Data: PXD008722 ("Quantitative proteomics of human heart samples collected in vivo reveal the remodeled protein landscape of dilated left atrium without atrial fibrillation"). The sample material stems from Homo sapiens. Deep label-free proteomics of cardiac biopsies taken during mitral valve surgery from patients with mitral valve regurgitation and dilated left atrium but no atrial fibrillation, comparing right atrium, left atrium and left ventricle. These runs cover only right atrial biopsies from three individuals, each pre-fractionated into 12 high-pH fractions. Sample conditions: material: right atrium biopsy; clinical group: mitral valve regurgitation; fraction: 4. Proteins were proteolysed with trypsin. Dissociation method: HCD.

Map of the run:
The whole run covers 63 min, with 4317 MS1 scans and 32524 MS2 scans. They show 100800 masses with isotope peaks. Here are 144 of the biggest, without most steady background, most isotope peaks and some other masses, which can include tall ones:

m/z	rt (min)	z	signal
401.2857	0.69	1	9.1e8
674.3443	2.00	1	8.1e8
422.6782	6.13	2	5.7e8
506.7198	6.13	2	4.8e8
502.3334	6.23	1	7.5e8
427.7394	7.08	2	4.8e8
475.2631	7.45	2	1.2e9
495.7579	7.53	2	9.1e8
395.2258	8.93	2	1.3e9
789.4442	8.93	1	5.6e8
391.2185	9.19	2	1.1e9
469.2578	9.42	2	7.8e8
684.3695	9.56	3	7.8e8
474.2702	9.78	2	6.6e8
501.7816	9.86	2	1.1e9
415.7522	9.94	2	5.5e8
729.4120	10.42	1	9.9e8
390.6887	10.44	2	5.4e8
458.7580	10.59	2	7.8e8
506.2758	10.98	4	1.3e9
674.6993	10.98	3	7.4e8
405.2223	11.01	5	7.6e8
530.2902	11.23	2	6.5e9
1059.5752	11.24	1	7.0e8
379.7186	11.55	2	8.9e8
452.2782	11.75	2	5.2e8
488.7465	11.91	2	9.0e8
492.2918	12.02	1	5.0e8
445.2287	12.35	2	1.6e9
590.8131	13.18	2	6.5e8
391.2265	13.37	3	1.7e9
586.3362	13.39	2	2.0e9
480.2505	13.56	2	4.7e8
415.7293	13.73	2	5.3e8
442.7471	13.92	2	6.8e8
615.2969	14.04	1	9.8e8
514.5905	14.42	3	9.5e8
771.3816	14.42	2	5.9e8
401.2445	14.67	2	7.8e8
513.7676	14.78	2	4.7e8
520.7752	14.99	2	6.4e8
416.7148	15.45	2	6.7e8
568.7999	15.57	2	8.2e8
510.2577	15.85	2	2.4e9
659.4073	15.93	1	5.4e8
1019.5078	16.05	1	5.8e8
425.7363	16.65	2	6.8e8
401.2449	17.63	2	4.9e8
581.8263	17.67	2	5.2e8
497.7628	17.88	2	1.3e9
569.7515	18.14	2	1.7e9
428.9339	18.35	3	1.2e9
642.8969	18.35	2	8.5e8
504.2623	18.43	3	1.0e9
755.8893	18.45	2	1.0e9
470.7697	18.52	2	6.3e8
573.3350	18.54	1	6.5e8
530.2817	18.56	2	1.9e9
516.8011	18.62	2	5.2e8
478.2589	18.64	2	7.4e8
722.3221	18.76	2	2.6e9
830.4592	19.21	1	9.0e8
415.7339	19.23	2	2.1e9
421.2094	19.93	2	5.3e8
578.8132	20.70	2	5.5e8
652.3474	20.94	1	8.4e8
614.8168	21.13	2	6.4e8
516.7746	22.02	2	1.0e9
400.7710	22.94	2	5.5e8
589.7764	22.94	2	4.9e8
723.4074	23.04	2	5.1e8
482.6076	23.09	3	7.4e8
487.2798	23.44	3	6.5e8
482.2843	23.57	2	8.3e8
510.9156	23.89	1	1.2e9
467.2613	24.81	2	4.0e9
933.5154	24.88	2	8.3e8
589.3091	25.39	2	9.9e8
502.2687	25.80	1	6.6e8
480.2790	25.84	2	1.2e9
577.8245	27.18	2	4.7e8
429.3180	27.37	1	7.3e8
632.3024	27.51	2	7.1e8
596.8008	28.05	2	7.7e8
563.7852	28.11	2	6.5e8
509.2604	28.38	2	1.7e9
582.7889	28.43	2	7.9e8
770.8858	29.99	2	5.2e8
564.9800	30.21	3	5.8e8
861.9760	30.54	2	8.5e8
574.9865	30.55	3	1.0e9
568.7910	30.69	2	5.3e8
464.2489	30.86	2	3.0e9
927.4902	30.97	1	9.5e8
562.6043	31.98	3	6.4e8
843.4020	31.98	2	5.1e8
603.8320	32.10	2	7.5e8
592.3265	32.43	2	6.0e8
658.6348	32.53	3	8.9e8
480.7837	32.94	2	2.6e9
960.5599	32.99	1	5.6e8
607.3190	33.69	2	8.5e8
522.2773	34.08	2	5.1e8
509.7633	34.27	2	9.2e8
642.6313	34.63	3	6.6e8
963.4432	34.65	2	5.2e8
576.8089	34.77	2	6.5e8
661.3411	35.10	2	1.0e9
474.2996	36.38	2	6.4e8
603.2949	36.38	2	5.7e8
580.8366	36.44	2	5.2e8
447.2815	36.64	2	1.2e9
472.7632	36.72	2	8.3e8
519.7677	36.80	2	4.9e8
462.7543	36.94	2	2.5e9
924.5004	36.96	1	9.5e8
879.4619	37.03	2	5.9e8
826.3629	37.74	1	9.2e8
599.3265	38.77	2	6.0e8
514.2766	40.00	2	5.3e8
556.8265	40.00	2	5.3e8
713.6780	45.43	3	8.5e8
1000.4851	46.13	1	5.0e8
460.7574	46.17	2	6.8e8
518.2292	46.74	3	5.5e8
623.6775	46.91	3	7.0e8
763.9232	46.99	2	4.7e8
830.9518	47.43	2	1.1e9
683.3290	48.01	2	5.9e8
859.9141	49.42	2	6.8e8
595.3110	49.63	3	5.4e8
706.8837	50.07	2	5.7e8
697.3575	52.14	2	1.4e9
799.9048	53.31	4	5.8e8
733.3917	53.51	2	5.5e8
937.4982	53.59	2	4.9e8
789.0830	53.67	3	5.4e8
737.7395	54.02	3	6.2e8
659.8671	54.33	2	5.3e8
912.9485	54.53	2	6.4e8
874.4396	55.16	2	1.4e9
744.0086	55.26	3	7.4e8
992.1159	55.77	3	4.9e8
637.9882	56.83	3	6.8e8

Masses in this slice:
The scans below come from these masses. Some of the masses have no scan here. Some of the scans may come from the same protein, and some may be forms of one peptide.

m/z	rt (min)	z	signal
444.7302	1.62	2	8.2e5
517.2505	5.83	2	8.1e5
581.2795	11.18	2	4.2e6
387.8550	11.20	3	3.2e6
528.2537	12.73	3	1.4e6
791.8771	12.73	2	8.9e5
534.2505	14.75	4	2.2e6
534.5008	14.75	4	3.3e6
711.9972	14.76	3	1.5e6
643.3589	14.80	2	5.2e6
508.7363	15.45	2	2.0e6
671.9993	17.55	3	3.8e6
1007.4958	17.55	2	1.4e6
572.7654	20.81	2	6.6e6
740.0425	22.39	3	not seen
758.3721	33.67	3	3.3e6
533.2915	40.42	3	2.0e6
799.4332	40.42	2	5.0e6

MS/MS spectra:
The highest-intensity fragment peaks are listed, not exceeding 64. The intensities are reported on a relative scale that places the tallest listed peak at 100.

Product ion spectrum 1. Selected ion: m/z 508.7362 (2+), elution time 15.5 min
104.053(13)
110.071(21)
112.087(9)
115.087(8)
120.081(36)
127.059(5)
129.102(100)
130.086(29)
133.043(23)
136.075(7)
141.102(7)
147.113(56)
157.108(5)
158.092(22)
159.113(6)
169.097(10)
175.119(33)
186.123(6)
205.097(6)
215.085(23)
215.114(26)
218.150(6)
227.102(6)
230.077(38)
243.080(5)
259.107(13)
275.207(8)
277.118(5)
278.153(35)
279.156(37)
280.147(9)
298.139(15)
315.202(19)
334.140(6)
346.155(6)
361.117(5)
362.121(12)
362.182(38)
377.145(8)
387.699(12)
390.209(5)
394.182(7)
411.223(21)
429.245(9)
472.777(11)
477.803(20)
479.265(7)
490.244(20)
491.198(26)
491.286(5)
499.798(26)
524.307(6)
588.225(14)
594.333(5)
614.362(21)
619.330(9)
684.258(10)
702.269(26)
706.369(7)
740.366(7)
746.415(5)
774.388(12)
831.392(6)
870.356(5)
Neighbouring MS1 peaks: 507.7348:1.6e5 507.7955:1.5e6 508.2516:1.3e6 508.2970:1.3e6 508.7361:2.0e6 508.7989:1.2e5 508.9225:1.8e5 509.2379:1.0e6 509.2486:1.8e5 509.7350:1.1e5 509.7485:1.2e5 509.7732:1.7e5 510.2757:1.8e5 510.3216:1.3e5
Proposed sequence: C[Pyro-carbamidomethyl]VC[Carbamidomethyl]GKNPAK
Conf.: 75%
Alternative assignments: something unlisted (25%)
Protein: Bifunctional glutamate/proline--tRNA ligase (EPRS1, P07814), if the peptide is right
Fragment annotation:
* 129.102 = y1-18
* 147.113 = y1
* 130.086 = y1-17
* 702.269 = b6
* 215.085 = a2
* 133.043 = imm C(cam)
* 614.362 = y6
* 315.202 = y3
* 588.225 = b5
* 774.388 = y7
* 387.699 = y7^2
* 684.258 = b6-18
* 429.245 = y4
* 346.155 = int. C[Carbamidomethyl]GK
* 218.150 = y2
* 243.080 = b2
* 870.356 = b8

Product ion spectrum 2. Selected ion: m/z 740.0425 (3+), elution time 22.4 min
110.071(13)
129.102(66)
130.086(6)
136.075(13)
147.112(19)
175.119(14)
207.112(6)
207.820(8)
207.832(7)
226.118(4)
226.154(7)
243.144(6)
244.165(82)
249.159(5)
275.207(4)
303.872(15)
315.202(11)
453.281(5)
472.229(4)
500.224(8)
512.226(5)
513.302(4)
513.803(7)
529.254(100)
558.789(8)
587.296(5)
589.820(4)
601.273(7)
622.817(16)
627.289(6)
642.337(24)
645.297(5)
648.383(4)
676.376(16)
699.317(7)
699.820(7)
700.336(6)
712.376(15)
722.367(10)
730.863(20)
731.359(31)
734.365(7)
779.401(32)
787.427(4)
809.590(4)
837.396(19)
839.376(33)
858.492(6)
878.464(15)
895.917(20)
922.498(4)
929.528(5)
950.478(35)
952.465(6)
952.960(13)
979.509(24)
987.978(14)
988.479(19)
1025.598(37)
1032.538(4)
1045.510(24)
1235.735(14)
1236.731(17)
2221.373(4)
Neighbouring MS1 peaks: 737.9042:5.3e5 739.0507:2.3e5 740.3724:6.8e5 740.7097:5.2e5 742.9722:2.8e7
Proposed sequence: KGETSRTPC[Carbamidomethyl]GSQASTEILAPK
Conf.: 90%
Protein: Unconventional myosin-XVIIIb (MYO18B, Q8IUG5)
Fragment annotation:
* 244.165 = y2
* 129.102 = y1-18
* 839.376 = b16^2
* 1045.510 = y20^2
* 895.917 = b17^2
* 147.112 = y1
* 988.479 = b19^2+i
* 987.978 = b19^2
* 952.960 = b18^2+i
* 315.202 = y3
* 734.365 = precursor-17^3
* 226.154 = y2-18
* 858.492 = y8
* 952.465 = b18^2
* 130.086 = y1-17
* 929.528 = y9
* 645.297 = b12^2

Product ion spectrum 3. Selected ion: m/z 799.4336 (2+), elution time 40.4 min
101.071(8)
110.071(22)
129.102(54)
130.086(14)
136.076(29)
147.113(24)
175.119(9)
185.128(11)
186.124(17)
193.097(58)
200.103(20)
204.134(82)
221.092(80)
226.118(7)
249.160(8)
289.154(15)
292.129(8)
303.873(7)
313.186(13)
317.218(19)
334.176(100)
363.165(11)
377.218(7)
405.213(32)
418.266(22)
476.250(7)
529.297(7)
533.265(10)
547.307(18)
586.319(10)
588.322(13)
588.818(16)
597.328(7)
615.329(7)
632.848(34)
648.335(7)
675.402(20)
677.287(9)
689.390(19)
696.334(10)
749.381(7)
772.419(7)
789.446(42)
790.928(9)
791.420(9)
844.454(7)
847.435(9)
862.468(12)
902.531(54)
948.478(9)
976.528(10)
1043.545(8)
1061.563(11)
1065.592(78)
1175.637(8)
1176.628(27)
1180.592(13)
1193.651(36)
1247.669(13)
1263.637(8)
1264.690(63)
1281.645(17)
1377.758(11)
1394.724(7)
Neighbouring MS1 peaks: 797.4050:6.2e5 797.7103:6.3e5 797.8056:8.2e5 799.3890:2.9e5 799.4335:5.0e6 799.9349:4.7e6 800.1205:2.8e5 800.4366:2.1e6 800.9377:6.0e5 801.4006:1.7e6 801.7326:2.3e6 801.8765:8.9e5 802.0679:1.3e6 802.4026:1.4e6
Proposed sequence: GYIAQYLNKETIGK
Conf.: 99%
Protein: Arginine-hydroxylase NDUFAF5, mitochondrial (NDUFAF5, Q5TEU4)
Fragment annotation:
* 334.176 = b3
* 204.134 = y2
* 221.092 = b2
* 1065.592 = y9
* 1264.690 = y11
* 193.097 = a2
* 129.102 = y1-18
* 902.531 = y8
* 789.446 = y7
* 1193.651 = y10
* 632.848 = y11^2
* 405.213 = b4
* 136.076 = imm Y
* 1176.628 = y10-17
* 147.113 = y1
* 418.266 = y4
* 200.103 = int. AQ
* 675.402 = y6
* 689.390 = y12^2
* 317.218 = y3
* 547.307 = y5
* 1281.645 = b11
* 186.124 = y2-18
* 588.818 = y10-17^2
* 130.086 = y1-17
* 313.186 = int. IAQ
* 1180.592 = b10
* 1247.669 = y11-17
* 588.322 = y10-18^2
* 363.165 = int. AQY
* 185.128 = int. IA
* 533.265 = b5
* 696.334 = b6
* 1263.637 = b11-18
* 101.071 = imm Q
* 1175.637 = y10-18
* 292.129 = int. QY
* 597.328 = y10^2
* 476.250 = int. YIAQ
* 529.297 = y5-18
* 377.218 = a4
* 1394.724 = b12
* 772.419 = y7-17

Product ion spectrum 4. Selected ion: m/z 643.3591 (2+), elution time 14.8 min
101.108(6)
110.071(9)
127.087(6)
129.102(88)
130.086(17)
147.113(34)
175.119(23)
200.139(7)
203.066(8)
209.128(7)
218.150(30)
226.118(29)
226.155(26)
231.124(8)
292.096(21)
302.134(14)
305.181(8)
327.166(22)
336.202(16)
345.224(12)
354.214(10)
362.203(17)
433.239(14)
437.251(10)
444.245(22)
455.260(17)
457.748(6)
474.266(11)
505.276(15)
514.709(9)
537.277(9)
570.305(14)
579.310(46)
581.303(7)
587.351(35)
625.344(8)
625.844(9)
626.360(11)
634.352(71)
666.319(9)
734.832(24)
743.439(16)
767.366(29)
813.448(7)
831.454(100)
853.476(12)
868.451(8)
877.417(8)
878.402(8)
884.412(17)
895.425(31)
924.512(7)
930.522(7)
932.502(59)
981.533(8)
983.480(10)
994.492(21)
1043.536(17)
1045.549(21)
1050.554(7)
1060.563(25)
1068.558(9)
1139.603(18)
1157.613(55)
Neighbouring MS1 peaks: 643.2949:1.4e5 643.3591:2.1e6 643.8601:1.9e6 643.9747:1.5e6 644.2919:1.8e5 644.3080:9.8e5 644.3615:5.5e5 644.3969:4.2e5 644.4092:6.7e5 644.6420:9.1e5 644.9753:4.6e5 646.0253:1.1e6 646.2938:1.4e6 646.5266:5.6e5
Proposed sequence: KPQTPTSLAGSAK
Conf.: 99%
Protein: Unconventional myosin-XVIIIb (MYO18B, Q8IUG5)
Fragment annotation:
* 831.454 = y9
* 129.102 = y1-18
* 634.352 = precursor-18^2
* 932.502 = y10
* 1157.613 = y12
* 579.310 = y12^2
* 147.113 = y1
* 218.150 = y2
* 226.118 = int. PQ
* 226.155 = b2
* 1060.563 = y11
* 327.166 = int. PQT
* 1139.603 = b12
* 1043.536 = y11-17
* 362.203 = y4
* 130.086 = y1-17
* 455.260 = b4
* 336.202 = b3-18
* 570.305 = b12^2
* 433.239 = y5
* 853.476 = b8
* 437.251 = b4-18
* 354.214 = b3
* 1068.558 = b11
* 981.533 = b10
* 305.181 = y3
* 1050.554 = b11-18
* 200.139 = y2-18
* 209.128 = b2-17
* 924.512 = b9
* 813.448 = y9-18
* 457.748 = y10-18^2
* 101.108 = a1

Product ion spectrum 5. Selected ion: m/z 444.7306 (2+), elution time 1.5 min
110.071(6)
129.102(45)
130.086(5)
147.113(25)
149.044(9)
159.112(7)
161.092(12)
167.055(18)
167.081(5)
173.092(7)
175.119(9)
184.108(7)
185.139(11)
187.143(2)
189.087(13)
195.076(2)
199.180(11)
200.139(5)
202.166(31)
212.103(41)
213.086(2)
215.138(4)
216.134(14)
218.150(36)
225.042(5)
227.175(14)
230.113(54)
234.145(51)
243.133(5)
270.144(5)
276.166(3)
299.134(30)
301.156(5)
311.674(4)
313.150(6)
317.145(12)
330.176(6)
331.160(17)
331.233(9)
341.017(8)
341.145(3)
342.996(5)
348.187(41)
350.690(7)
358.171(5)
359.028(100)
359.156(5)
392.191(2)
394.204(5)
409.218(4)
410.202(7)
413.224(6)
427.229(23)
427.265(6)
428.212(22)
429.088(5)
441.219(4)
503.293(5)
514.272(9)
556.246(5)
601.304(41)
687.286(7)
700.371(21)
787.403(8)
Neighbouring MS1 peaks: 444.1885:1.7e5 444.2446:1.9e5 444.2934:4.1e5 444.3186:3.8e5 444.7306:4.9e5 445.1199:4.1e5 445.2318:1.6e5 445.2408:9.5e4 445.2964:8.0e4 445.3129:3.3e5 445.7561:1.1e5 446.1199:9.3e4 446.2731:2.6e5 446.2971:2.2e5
Proposed sequence: TSVSTHTR
Conf.: 99%
Protein: Soluble lamin-associated protein of 75 kDa (FAM169A, Q9Y6X4)
Fragment annotation:
* 601.304 = y5
* 700.371 = y6
* 189.087 = b2
* 161.092 = a2
* 514.272 = y4
* 175.119 = y1
* 787.403 = y7
* 350.690 = y6^2
* 413.224 = y3
* 110.071 = imm H
* 394.204 = y7^2
* 301.156 = y5^2
* 270.144 = b3-18
* 276.166 = y2

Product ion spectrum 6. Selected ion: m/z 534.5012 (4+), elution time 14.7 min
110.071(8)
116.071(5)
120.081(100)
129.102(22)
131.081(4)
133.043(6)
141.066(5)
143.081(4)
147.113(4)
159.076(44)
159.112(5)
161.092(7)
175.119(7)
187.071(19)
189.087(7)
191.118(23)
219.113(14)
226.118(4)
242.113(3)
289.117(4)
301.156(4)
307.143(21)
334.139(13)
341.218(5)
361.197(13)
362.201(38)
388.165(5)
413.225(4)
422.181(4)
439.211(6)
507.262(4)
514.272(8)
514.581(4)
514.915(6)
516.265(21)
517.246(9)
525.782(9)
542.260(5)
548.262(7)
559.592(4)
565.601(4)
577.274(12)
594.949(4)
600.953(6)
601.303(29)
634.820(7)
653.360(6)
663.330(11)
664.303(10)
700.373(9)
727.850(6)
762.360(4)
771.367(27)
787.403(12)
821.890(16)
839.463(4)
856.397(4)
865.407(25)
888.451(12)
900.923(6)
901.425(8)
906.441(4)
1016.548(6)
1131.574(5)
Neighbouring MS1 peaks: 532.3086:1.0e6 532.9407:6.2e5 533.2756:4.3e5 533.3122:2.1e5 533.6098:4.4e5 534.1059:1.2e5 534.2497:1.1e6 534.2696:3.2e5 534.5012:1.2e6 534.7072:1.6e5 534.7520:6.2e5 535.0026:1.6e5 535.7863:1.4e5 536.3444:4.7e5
Proposed sequence: DAFASTSEGHDKTSVSTHTR isolated at M+1
Conf.: 99%
Protein: Soluble lamin-associated protein of 75 kDa (FAM169A, Q9Y6X4)
Fragment annotation:
* 120.081 = imm F
* 159.076 = a2
* 601.303 = y5
* 771.367 = y14^2
* 865.407 = y16^2
* 191.118 = int. AF-28
* 187.071 = b2
* 821.890 = y15^2
* 219.113 = int. AF
* 334.139 = b3
* 577.274 = y16^3
* 888.451 = y8
* 787.403 = y7
* 663.330 = y12^2
* 700.373 = y6
* 901.425 = y17^2+i
* 514.272 = y4
* 110.071 = imm H
* 189.087 = int. ST
* 161.092 = int. ST-28
* 634.820 = y11^2
* 175.119 = y1
* 548.262 = y15^3
* 600.953 = y17^3
* 900.923 = y17^2
* 1016.548 = y9
* 727.850 = y13^2
* 514.915 = y14^3+i
* 1131.574 = y10
* 514.581 = y14^3
* 856.397 = y16-18^2
* 301.156 = y5^2
* 762.360 = y14-18^2
* 413.225 = y3

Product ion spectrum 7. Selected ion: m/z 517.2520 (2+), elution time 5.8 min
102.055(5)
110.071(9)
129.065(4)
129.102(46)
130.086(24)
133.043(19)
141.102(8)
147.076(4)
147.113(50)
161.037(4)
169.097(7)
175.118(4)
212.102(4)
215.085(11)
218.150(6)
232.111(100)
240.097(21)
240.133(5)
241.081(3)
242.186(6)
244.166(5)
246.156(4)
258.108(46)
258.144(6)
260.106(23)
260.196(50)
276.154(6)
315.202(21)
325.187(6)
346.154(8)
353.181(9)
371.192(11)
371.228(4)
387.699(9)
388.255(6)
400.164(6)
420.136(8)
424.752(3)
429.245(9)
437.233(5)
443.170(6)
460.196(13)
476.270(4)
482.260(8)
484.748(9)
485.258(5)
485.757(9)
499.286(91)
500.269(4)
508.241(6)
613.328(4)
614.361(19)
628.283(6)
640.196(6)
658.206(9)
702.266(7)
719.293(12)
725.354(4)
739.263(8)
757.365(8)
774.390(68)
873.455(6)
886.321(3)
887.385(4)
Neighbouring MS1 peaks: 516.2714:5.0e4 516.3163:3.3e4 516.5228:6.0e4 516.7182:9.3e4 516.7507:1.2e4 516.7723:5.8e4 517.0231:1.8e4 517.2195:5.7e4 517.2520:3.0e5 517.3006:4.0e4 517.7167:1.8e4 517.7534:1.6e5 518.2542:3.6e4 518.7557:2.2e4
Proposed sequence: C[Carbamidomethyl]VC[Carbamidomethyl]GKNPAK
Conf.: 99%
Protein: Bifunctional glutamate/proline--tRNA ligase (EPRS1, P07814)
Fragment annotation:
* 232.111 = a2
* 774.390 = y7
* 147.113 = y1
* 129.102 = y1-18
* 130.086 = y1-17
* 260.106 = b2
* 315.202 = y3
* 133.043 = a1
* 614.361 = y6
* 460.196 = int. C[Carbamidomethyl]GKN
* 719.293 = b6
* 429.245 = y4
* 387.699 = y7^2
* 141.102 = int. PA-28
* 420.136 = b3
* 346.154 = int. C[Carbamidomethyl]GK
* 757.365 = y7-17
* 169.097 = int. PA
* 702.266 = b6-17
* 508.241 = precursor-18^2
* 218.150 = y2
* 400.164 = b7-17^2
* 873.455 = y8
* 437.233 = y8^2
* 212.102 = int. NP
* 887.385 = b8

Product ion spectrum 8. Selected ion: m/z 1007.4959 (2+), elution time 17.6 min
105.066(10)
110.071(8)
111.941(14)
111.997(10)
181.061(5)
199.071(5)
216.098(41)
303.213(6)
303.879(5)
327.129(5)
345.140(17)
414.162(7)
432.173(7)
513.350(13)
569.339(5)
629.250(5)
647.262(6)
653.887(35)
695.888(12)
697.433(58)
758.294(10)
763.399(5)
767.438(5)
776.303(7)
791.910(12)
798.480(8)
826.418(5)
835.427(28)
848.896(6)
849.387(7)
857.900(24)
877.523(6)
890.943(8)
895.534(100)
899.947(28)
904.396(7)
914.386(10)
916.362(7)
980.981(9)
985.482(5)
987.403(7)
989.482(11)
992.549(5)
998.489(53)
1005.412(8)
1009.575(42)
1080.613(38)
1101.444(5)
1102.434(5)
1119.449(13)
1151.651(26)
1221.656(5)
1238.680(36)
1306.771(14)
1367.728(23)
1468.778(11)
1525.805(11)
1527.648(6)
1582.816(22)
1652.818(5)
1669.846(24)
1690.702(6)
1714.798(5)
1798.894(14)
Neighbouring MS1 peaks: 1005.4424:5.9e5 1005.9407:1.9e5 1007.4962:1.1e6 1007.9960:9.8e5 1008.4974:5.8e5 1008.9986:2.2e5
Proposed sequence: SQESGGTESAANPTPSPIRK
Conf.: 99%
Protein: G protein-regulated inducer of neurite outgrowth 3 (GPRIN3, Q6ZVF9)
Fragment annotation:
* 895.534 = y8
* 697.433 = y6
* 998.489 = precursor-18^2
* 1009.575 = y9
* 216.098 = b2
* 1080.613 = y10
* 1238.680 = y12
* 899.947 = y18^2
* 835.427 = y17^2
* 1151.651 = y11
* 1669.846 = y17
* 1367.728 = y13
* 1582.816 = y16
* 345.140 = b3
* 1798.894 = y18
* 513.350 = y4
* 1119.449 = b12
* 791.910 = y16^2
* 1525.805 = y15
* 1468.778 = y14
* 758.294 = b8-18
* 798.480 = y7
* 890.943 = y18-18^2
* 1005.412 = b11
* 432.173 = b4
* 987.403 = b11-18
* 414.162 = b4-18
* 776.303 = b8
* 916.362 = b10-18
* 303.213 = y2
* 877.523 = y8-18
* 647.262 = b7
* 629.250 = b7-18
* 1102.434 = b12-17
* 826.418 = y17-18^2
* 199.071 = b2-17
* 327.129 = b3-18
* 1221.656 = y12-17
* 1101.444 = b12-18
* 1652.818 = y17-17
* 992.549 = y9-17
* 763.399 = y15^2

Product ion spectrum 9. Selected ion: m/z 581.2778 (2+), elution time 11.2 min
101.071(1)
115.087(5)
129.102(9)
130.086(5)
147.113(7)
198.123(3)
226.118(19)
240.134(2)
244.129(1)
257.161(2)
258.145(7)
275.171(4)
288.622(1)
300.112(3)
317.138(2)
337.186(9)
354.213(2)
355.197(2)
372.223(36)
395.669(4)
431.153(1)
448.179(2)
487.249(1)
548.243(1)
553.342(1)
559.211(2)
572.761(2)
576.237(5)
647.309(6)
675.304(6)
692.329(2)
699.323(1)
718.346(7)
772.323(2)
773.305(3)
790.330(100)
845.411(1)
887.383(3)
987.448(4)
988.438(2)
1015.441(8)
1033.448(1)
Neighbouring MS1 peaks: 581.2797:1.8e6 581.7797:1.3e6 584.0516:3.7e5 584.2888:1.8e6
Proposed sequence: C[Carbamidomethyl]RMQVDPQK
Conf.: 99%
Protein: Solute carrier family 25 member 3 (SLC25A3, Q00325)
Fragment annotation:
* 790.330 = b6
* 372.223 = y3
* 226.118 = int. PQ
* 129.102 = y1-18
* 1015.441 = b8
* 147.113 = y1
* 258.145 = y2-17
* 647.309 = a5
* 675.304 = b5
* 130.086 = y1-17
* 576.237 = b4
* 987.448 = a8
* 395.669 = b6^2
* 275.171 = y2
* 198.123 = int. PQ-28
* 773.305 = b6-17
* 300.112 = b2-17
* 887.383 = b7
* 257.161 = y2-18
* 355.197 = y3-17
* 559.211 = b4-17
* 317.138 = b2
* 772.323 = b6-18
* 354.213 = y3-18
* 572.761 = precursor-17^2
* 448.179 = b3
* 101.071 = imm Q
* 288.622 = b4^2
* 487.249 = y4
* 244.129 = y4^2
* 431.153 = b3-17
* 548.243 = a4
* 845.411 = y7

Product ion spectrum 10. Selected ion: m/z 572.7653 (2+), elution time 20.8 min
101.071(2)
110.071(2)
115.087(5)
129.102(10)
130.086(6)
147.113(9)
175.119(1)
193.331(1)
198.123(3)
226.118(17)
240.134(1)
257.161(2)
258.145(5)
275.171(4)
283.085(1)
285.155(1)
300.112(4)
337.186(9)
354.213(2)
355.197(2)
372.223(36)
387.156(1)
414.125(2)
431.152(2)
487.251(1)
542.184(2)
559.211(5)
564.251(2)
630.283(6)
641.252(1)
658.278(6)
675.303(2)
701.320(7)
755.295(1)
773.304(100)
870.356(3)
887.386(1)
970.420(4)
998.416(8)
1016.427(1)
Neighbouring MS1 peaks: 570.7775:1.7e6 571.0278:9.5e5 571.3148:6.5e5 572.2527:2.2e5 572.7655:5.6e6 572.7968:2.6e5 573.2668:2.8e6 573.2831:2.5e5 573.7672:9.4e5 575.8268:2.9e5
Compared with scan 9, the neutral mass is about 17.02 Da lighter. Shared peaks include scan 9's y1, y2, y3 and y4. Moved by the same mass: scan 9's b2 to 300.112, b3 to 431.152, b4 to 559.211, b5 to 658.278, b6 to 773.304.
Proposed sequence: C[Pyro-carbamidomethyl]RMQVDPQK
Conf.: 75%
Alternative assignments: something unlisted (25%)
Protein: Solute carrier family 25 member 3 (SLC25A3, Q00325), if the peptide is right
Fragment annotation:
* 773.304 = b6
* 372.223 = y3
* 226.118 = int. PQ
* 129.102 = y1-18
* 147.113 = y1
* 998.416 = b8
* 130.086 = y1-17
* 658.278 = b5
* 630.283 = a5
* 258.145 = y2-17
* 559.211 = b4
* 300.112 = b2
* 970.420 = a8
* 275.171 = y2
* 870.356 = b7
* 198.123 = int. PQ-28
* 257.161 = y2-18
* 542.184 = b4-17
* 101.071 = imm Q
* 355.197 = y3-17
* 431.152 = b3
* 414.125 = b3-17
* 564.251 = precursor-17^2
* 354.213 = y3-18
* 487.251 = y4
* 641.252 = b5-17
* 755.295 = b6-18
* 387.156 = b6^2
* 283.085 = b2-17

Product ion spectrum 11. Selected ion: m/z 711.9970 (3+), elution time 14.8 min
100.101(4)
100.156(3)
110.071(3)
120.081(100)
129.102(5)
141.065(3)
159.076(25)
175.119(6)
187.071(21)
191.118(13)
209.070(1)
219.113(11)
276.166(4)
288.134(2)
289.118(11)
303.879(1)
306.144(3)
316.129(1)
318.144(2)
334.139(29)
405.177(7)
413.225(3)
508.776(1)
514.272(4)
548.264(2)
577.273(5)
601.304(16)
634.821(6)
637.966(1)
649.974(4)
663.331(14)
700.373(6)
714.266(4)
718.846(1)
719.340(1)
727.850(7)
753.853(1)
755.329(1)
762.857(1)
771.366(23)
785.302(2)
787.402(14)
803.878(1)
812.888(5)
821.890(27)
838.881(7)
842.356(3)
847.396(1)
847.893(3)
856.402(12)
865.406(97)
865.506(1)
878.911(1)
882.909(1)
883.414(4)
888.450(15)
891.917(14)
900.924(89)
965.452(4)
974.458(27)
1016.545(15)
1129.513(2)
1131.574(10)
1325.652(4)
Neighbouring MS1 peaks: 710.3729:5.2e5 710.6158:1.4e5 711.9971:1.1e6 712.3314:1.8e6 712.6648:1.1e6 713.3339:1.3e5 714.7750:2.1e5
Relative to scan 5, the neutral mass is about 1245.52 Da heavier. The peaks in common include that scan's y1, y2, y3, y4, y5, y6 and y7.
Proposed sequence: DAFASTSEGHDKTSVSTHTR
Conf.: 99%
Protein: Soluble lamin-associated protein of 75 kDa (FAM169A, Q9Y6X4)
Fragment annotation:
* 120.081 = imm F
* 865.406 = y16^2
* 900.924 = y17^2
* 334.139 = b3
* 821.890 = y15^2
* 974.458 = y18^2
* 159.076 = a2
* 771.366 = y14^2
* 187.071 = b2
* 601.304 = y5
* 1016.545 = y9
* 888.450 = y8
* 663.331 = y12^2
* 891.917 = y17-18^2
* 787.402 = y7
* 191.118 = int. AF-28
* 856.402 = y16-18^2
* 219.113 = int. AF
* 1131.574 = y10
* 727.850 = y13^2
* 405.177 = b4
* 175.119 = y1
* 700.373 = y6
* 634.821 = y11^2
* 812.888 = y15-18^2
* 514.272 = y4
* 649.974 = y18^3
* 965.452 = y18-18^2
* 1325.652 = y12
* 276.166 = y2
* 413.225 = y3
* 306.144 = a3
* 110.071 = imm H
* 719.340 = y13-17^2
* 762.857 = y14-17^2
* 508.776 = y9^2
* 316.129 = b3-18
* 718.846 = y13-18^2

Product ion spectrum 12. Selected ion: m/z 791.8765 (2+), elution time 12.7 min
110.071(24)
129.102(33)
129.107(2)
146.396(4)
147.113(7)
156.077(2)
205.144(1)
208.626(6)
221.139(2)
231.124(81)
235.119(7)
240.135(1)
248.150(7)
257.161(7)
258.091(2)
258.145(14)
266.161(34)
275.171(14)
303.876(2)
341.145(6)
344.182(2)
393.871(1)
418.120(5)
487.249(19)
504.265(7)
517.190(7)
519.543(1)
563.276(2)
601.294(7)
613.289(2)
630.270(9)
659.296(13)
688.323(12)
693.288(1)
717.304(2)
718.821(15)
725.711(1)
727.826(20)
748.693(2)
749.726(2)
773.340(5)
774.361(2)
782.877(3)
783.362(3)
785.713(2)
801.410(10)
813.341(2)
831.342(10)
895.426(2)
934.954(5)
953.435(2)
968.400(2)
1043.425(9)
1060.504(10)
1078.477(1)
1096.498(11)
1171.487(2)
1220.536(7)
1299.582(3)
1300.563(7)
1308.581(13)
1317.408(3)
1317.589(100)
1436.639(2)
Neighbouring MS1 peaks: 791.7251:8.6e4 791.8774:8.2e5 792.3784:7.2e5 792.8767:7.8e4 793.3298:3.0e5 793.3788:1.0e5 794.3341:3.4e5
Proposed sequence: KHPC[Carbamidomethyl]C[Carbamidomethyl]VLSNPDQK
Conf.: 99%
Protein: Nuclear factor 1 B-type (NFIB, O00712)
Fragment annotation:
* 1317.589 = y11
* 266.161 = b2
* 129.102 = y1-18
* 110.071 = imm H
* 727.826 = y12^2
* 487.249 = y4
* 718.821 = b12^2
* 258.145 = y2-17
* 275.171 = y2
* 659.296 = y11^2
* 1308.581 = b11
* 688.323 = y6
* 1096.498 = b9
* 801.410 = y7
* 1060.504 = y9
* 630.270 = int. PC[Carbamidomethyl]C[Carbamidomethyl]VL
* 147.113 = y1
* 517.190 = int. PC[Carbamidomethyl]C[Carbamidomethyl]V
* 248.150 = b2-18
* 601.294 = y5
* 1220.536 = y10
* 257.161 = y2-18
* 235.119 = int. HP
* 1300.563 = y11-17
* 341.145 = int. PDQ
* 418.120 = int. PC[Carbamidomethyl]C[Carbamidomethyl]
* 783.362 = precursor-17^2
* 1299.582 = y11-18
* 782.877 = precursor-18^2
* 258.091 = int. PC[Carbamidomethyl]
* 895.426 = b7
* 717.304 = int. PC[Carbamidomethyl]C[Carbamidomethyl]VLS
* 1436.639 = b12
* 1078.477 = b9-18

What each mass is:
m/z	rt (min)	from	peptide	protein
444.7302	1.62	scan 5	TSVSTHTR	FAM169A
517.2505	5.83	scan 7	C[Carbamidomethyl]VC[Carbamidomethyl]GKNPAK	EPRS1
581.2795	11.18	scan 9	C[Carbamidomethyl]RMQVDPQK	SLC25A3
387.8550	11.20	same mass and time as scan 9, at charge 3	C[Carbamidomethyl]RMQVDPQK	SLC25A3
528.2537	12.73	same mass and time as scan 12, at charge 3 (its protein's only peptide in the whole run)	KHPC[Carbamidomethyl]C[Carbamidomethyl]VLSNPDQK	NFIB (rests on one peptide)
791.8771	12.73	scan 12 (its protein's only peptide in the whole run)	KHPC[Carbamidomethyl]C[Carbamidomethyl]VLSNPDQK	NFIB (rests on one peptide)
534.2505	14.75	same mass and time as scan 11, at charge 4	DAFASTSEGHDKTSVSTHTR	FAM169A
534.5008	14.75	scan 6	DAFASTSEGHDKTSVSTHTR isolated at M+1	FAM169A
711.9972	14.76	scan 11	DAFASTSEGHDKTSVSTHTR	FAM169A
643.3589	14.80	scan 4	KPQTPTSLAGSAK	MYO18B
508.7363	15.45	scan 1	C[Pyro-carbamidomethyl]VC[Carbamidomethyl]GKNPAK (uncertain)	EPRS1, if the peptide is right
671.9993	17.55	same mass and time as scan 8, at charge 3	SQESGGTESAANPTPSPIRK	GPRIN3
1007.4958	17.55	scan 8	SQESGGTESAANPTPSPIRK	GPRIN3
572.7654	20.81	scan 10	C[Pyro-carbamidomethyl]RMQVDPQK (uncertain)	SLC25A3, if the peptide is right
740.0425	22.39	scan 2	KGETSRTPC[Carbamidomethyl]GSQASTEILAPK	MYO18B
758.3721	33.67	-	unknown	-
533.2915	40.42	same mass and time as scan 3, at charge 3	GYIAQYLNKETIGK	NDUFAF5
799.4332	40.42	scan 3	GYIAQYLNKETIGK	NDUFAF5

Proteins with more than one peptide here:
- Scans 2 and 4: 2 peptides of Unconventional myosin-XVIIIb (MYO18B, Q8IUG5). These scans cover residues 192-212 and 2450-2462 of its 2567 residues.
- Scans 5, 6 and 11: 2 peptides of Soluble lamin-associated protein of 75 kDa (FAM169A, Q9Y6X4). These scans cover residues 310-329 of its 670 residues.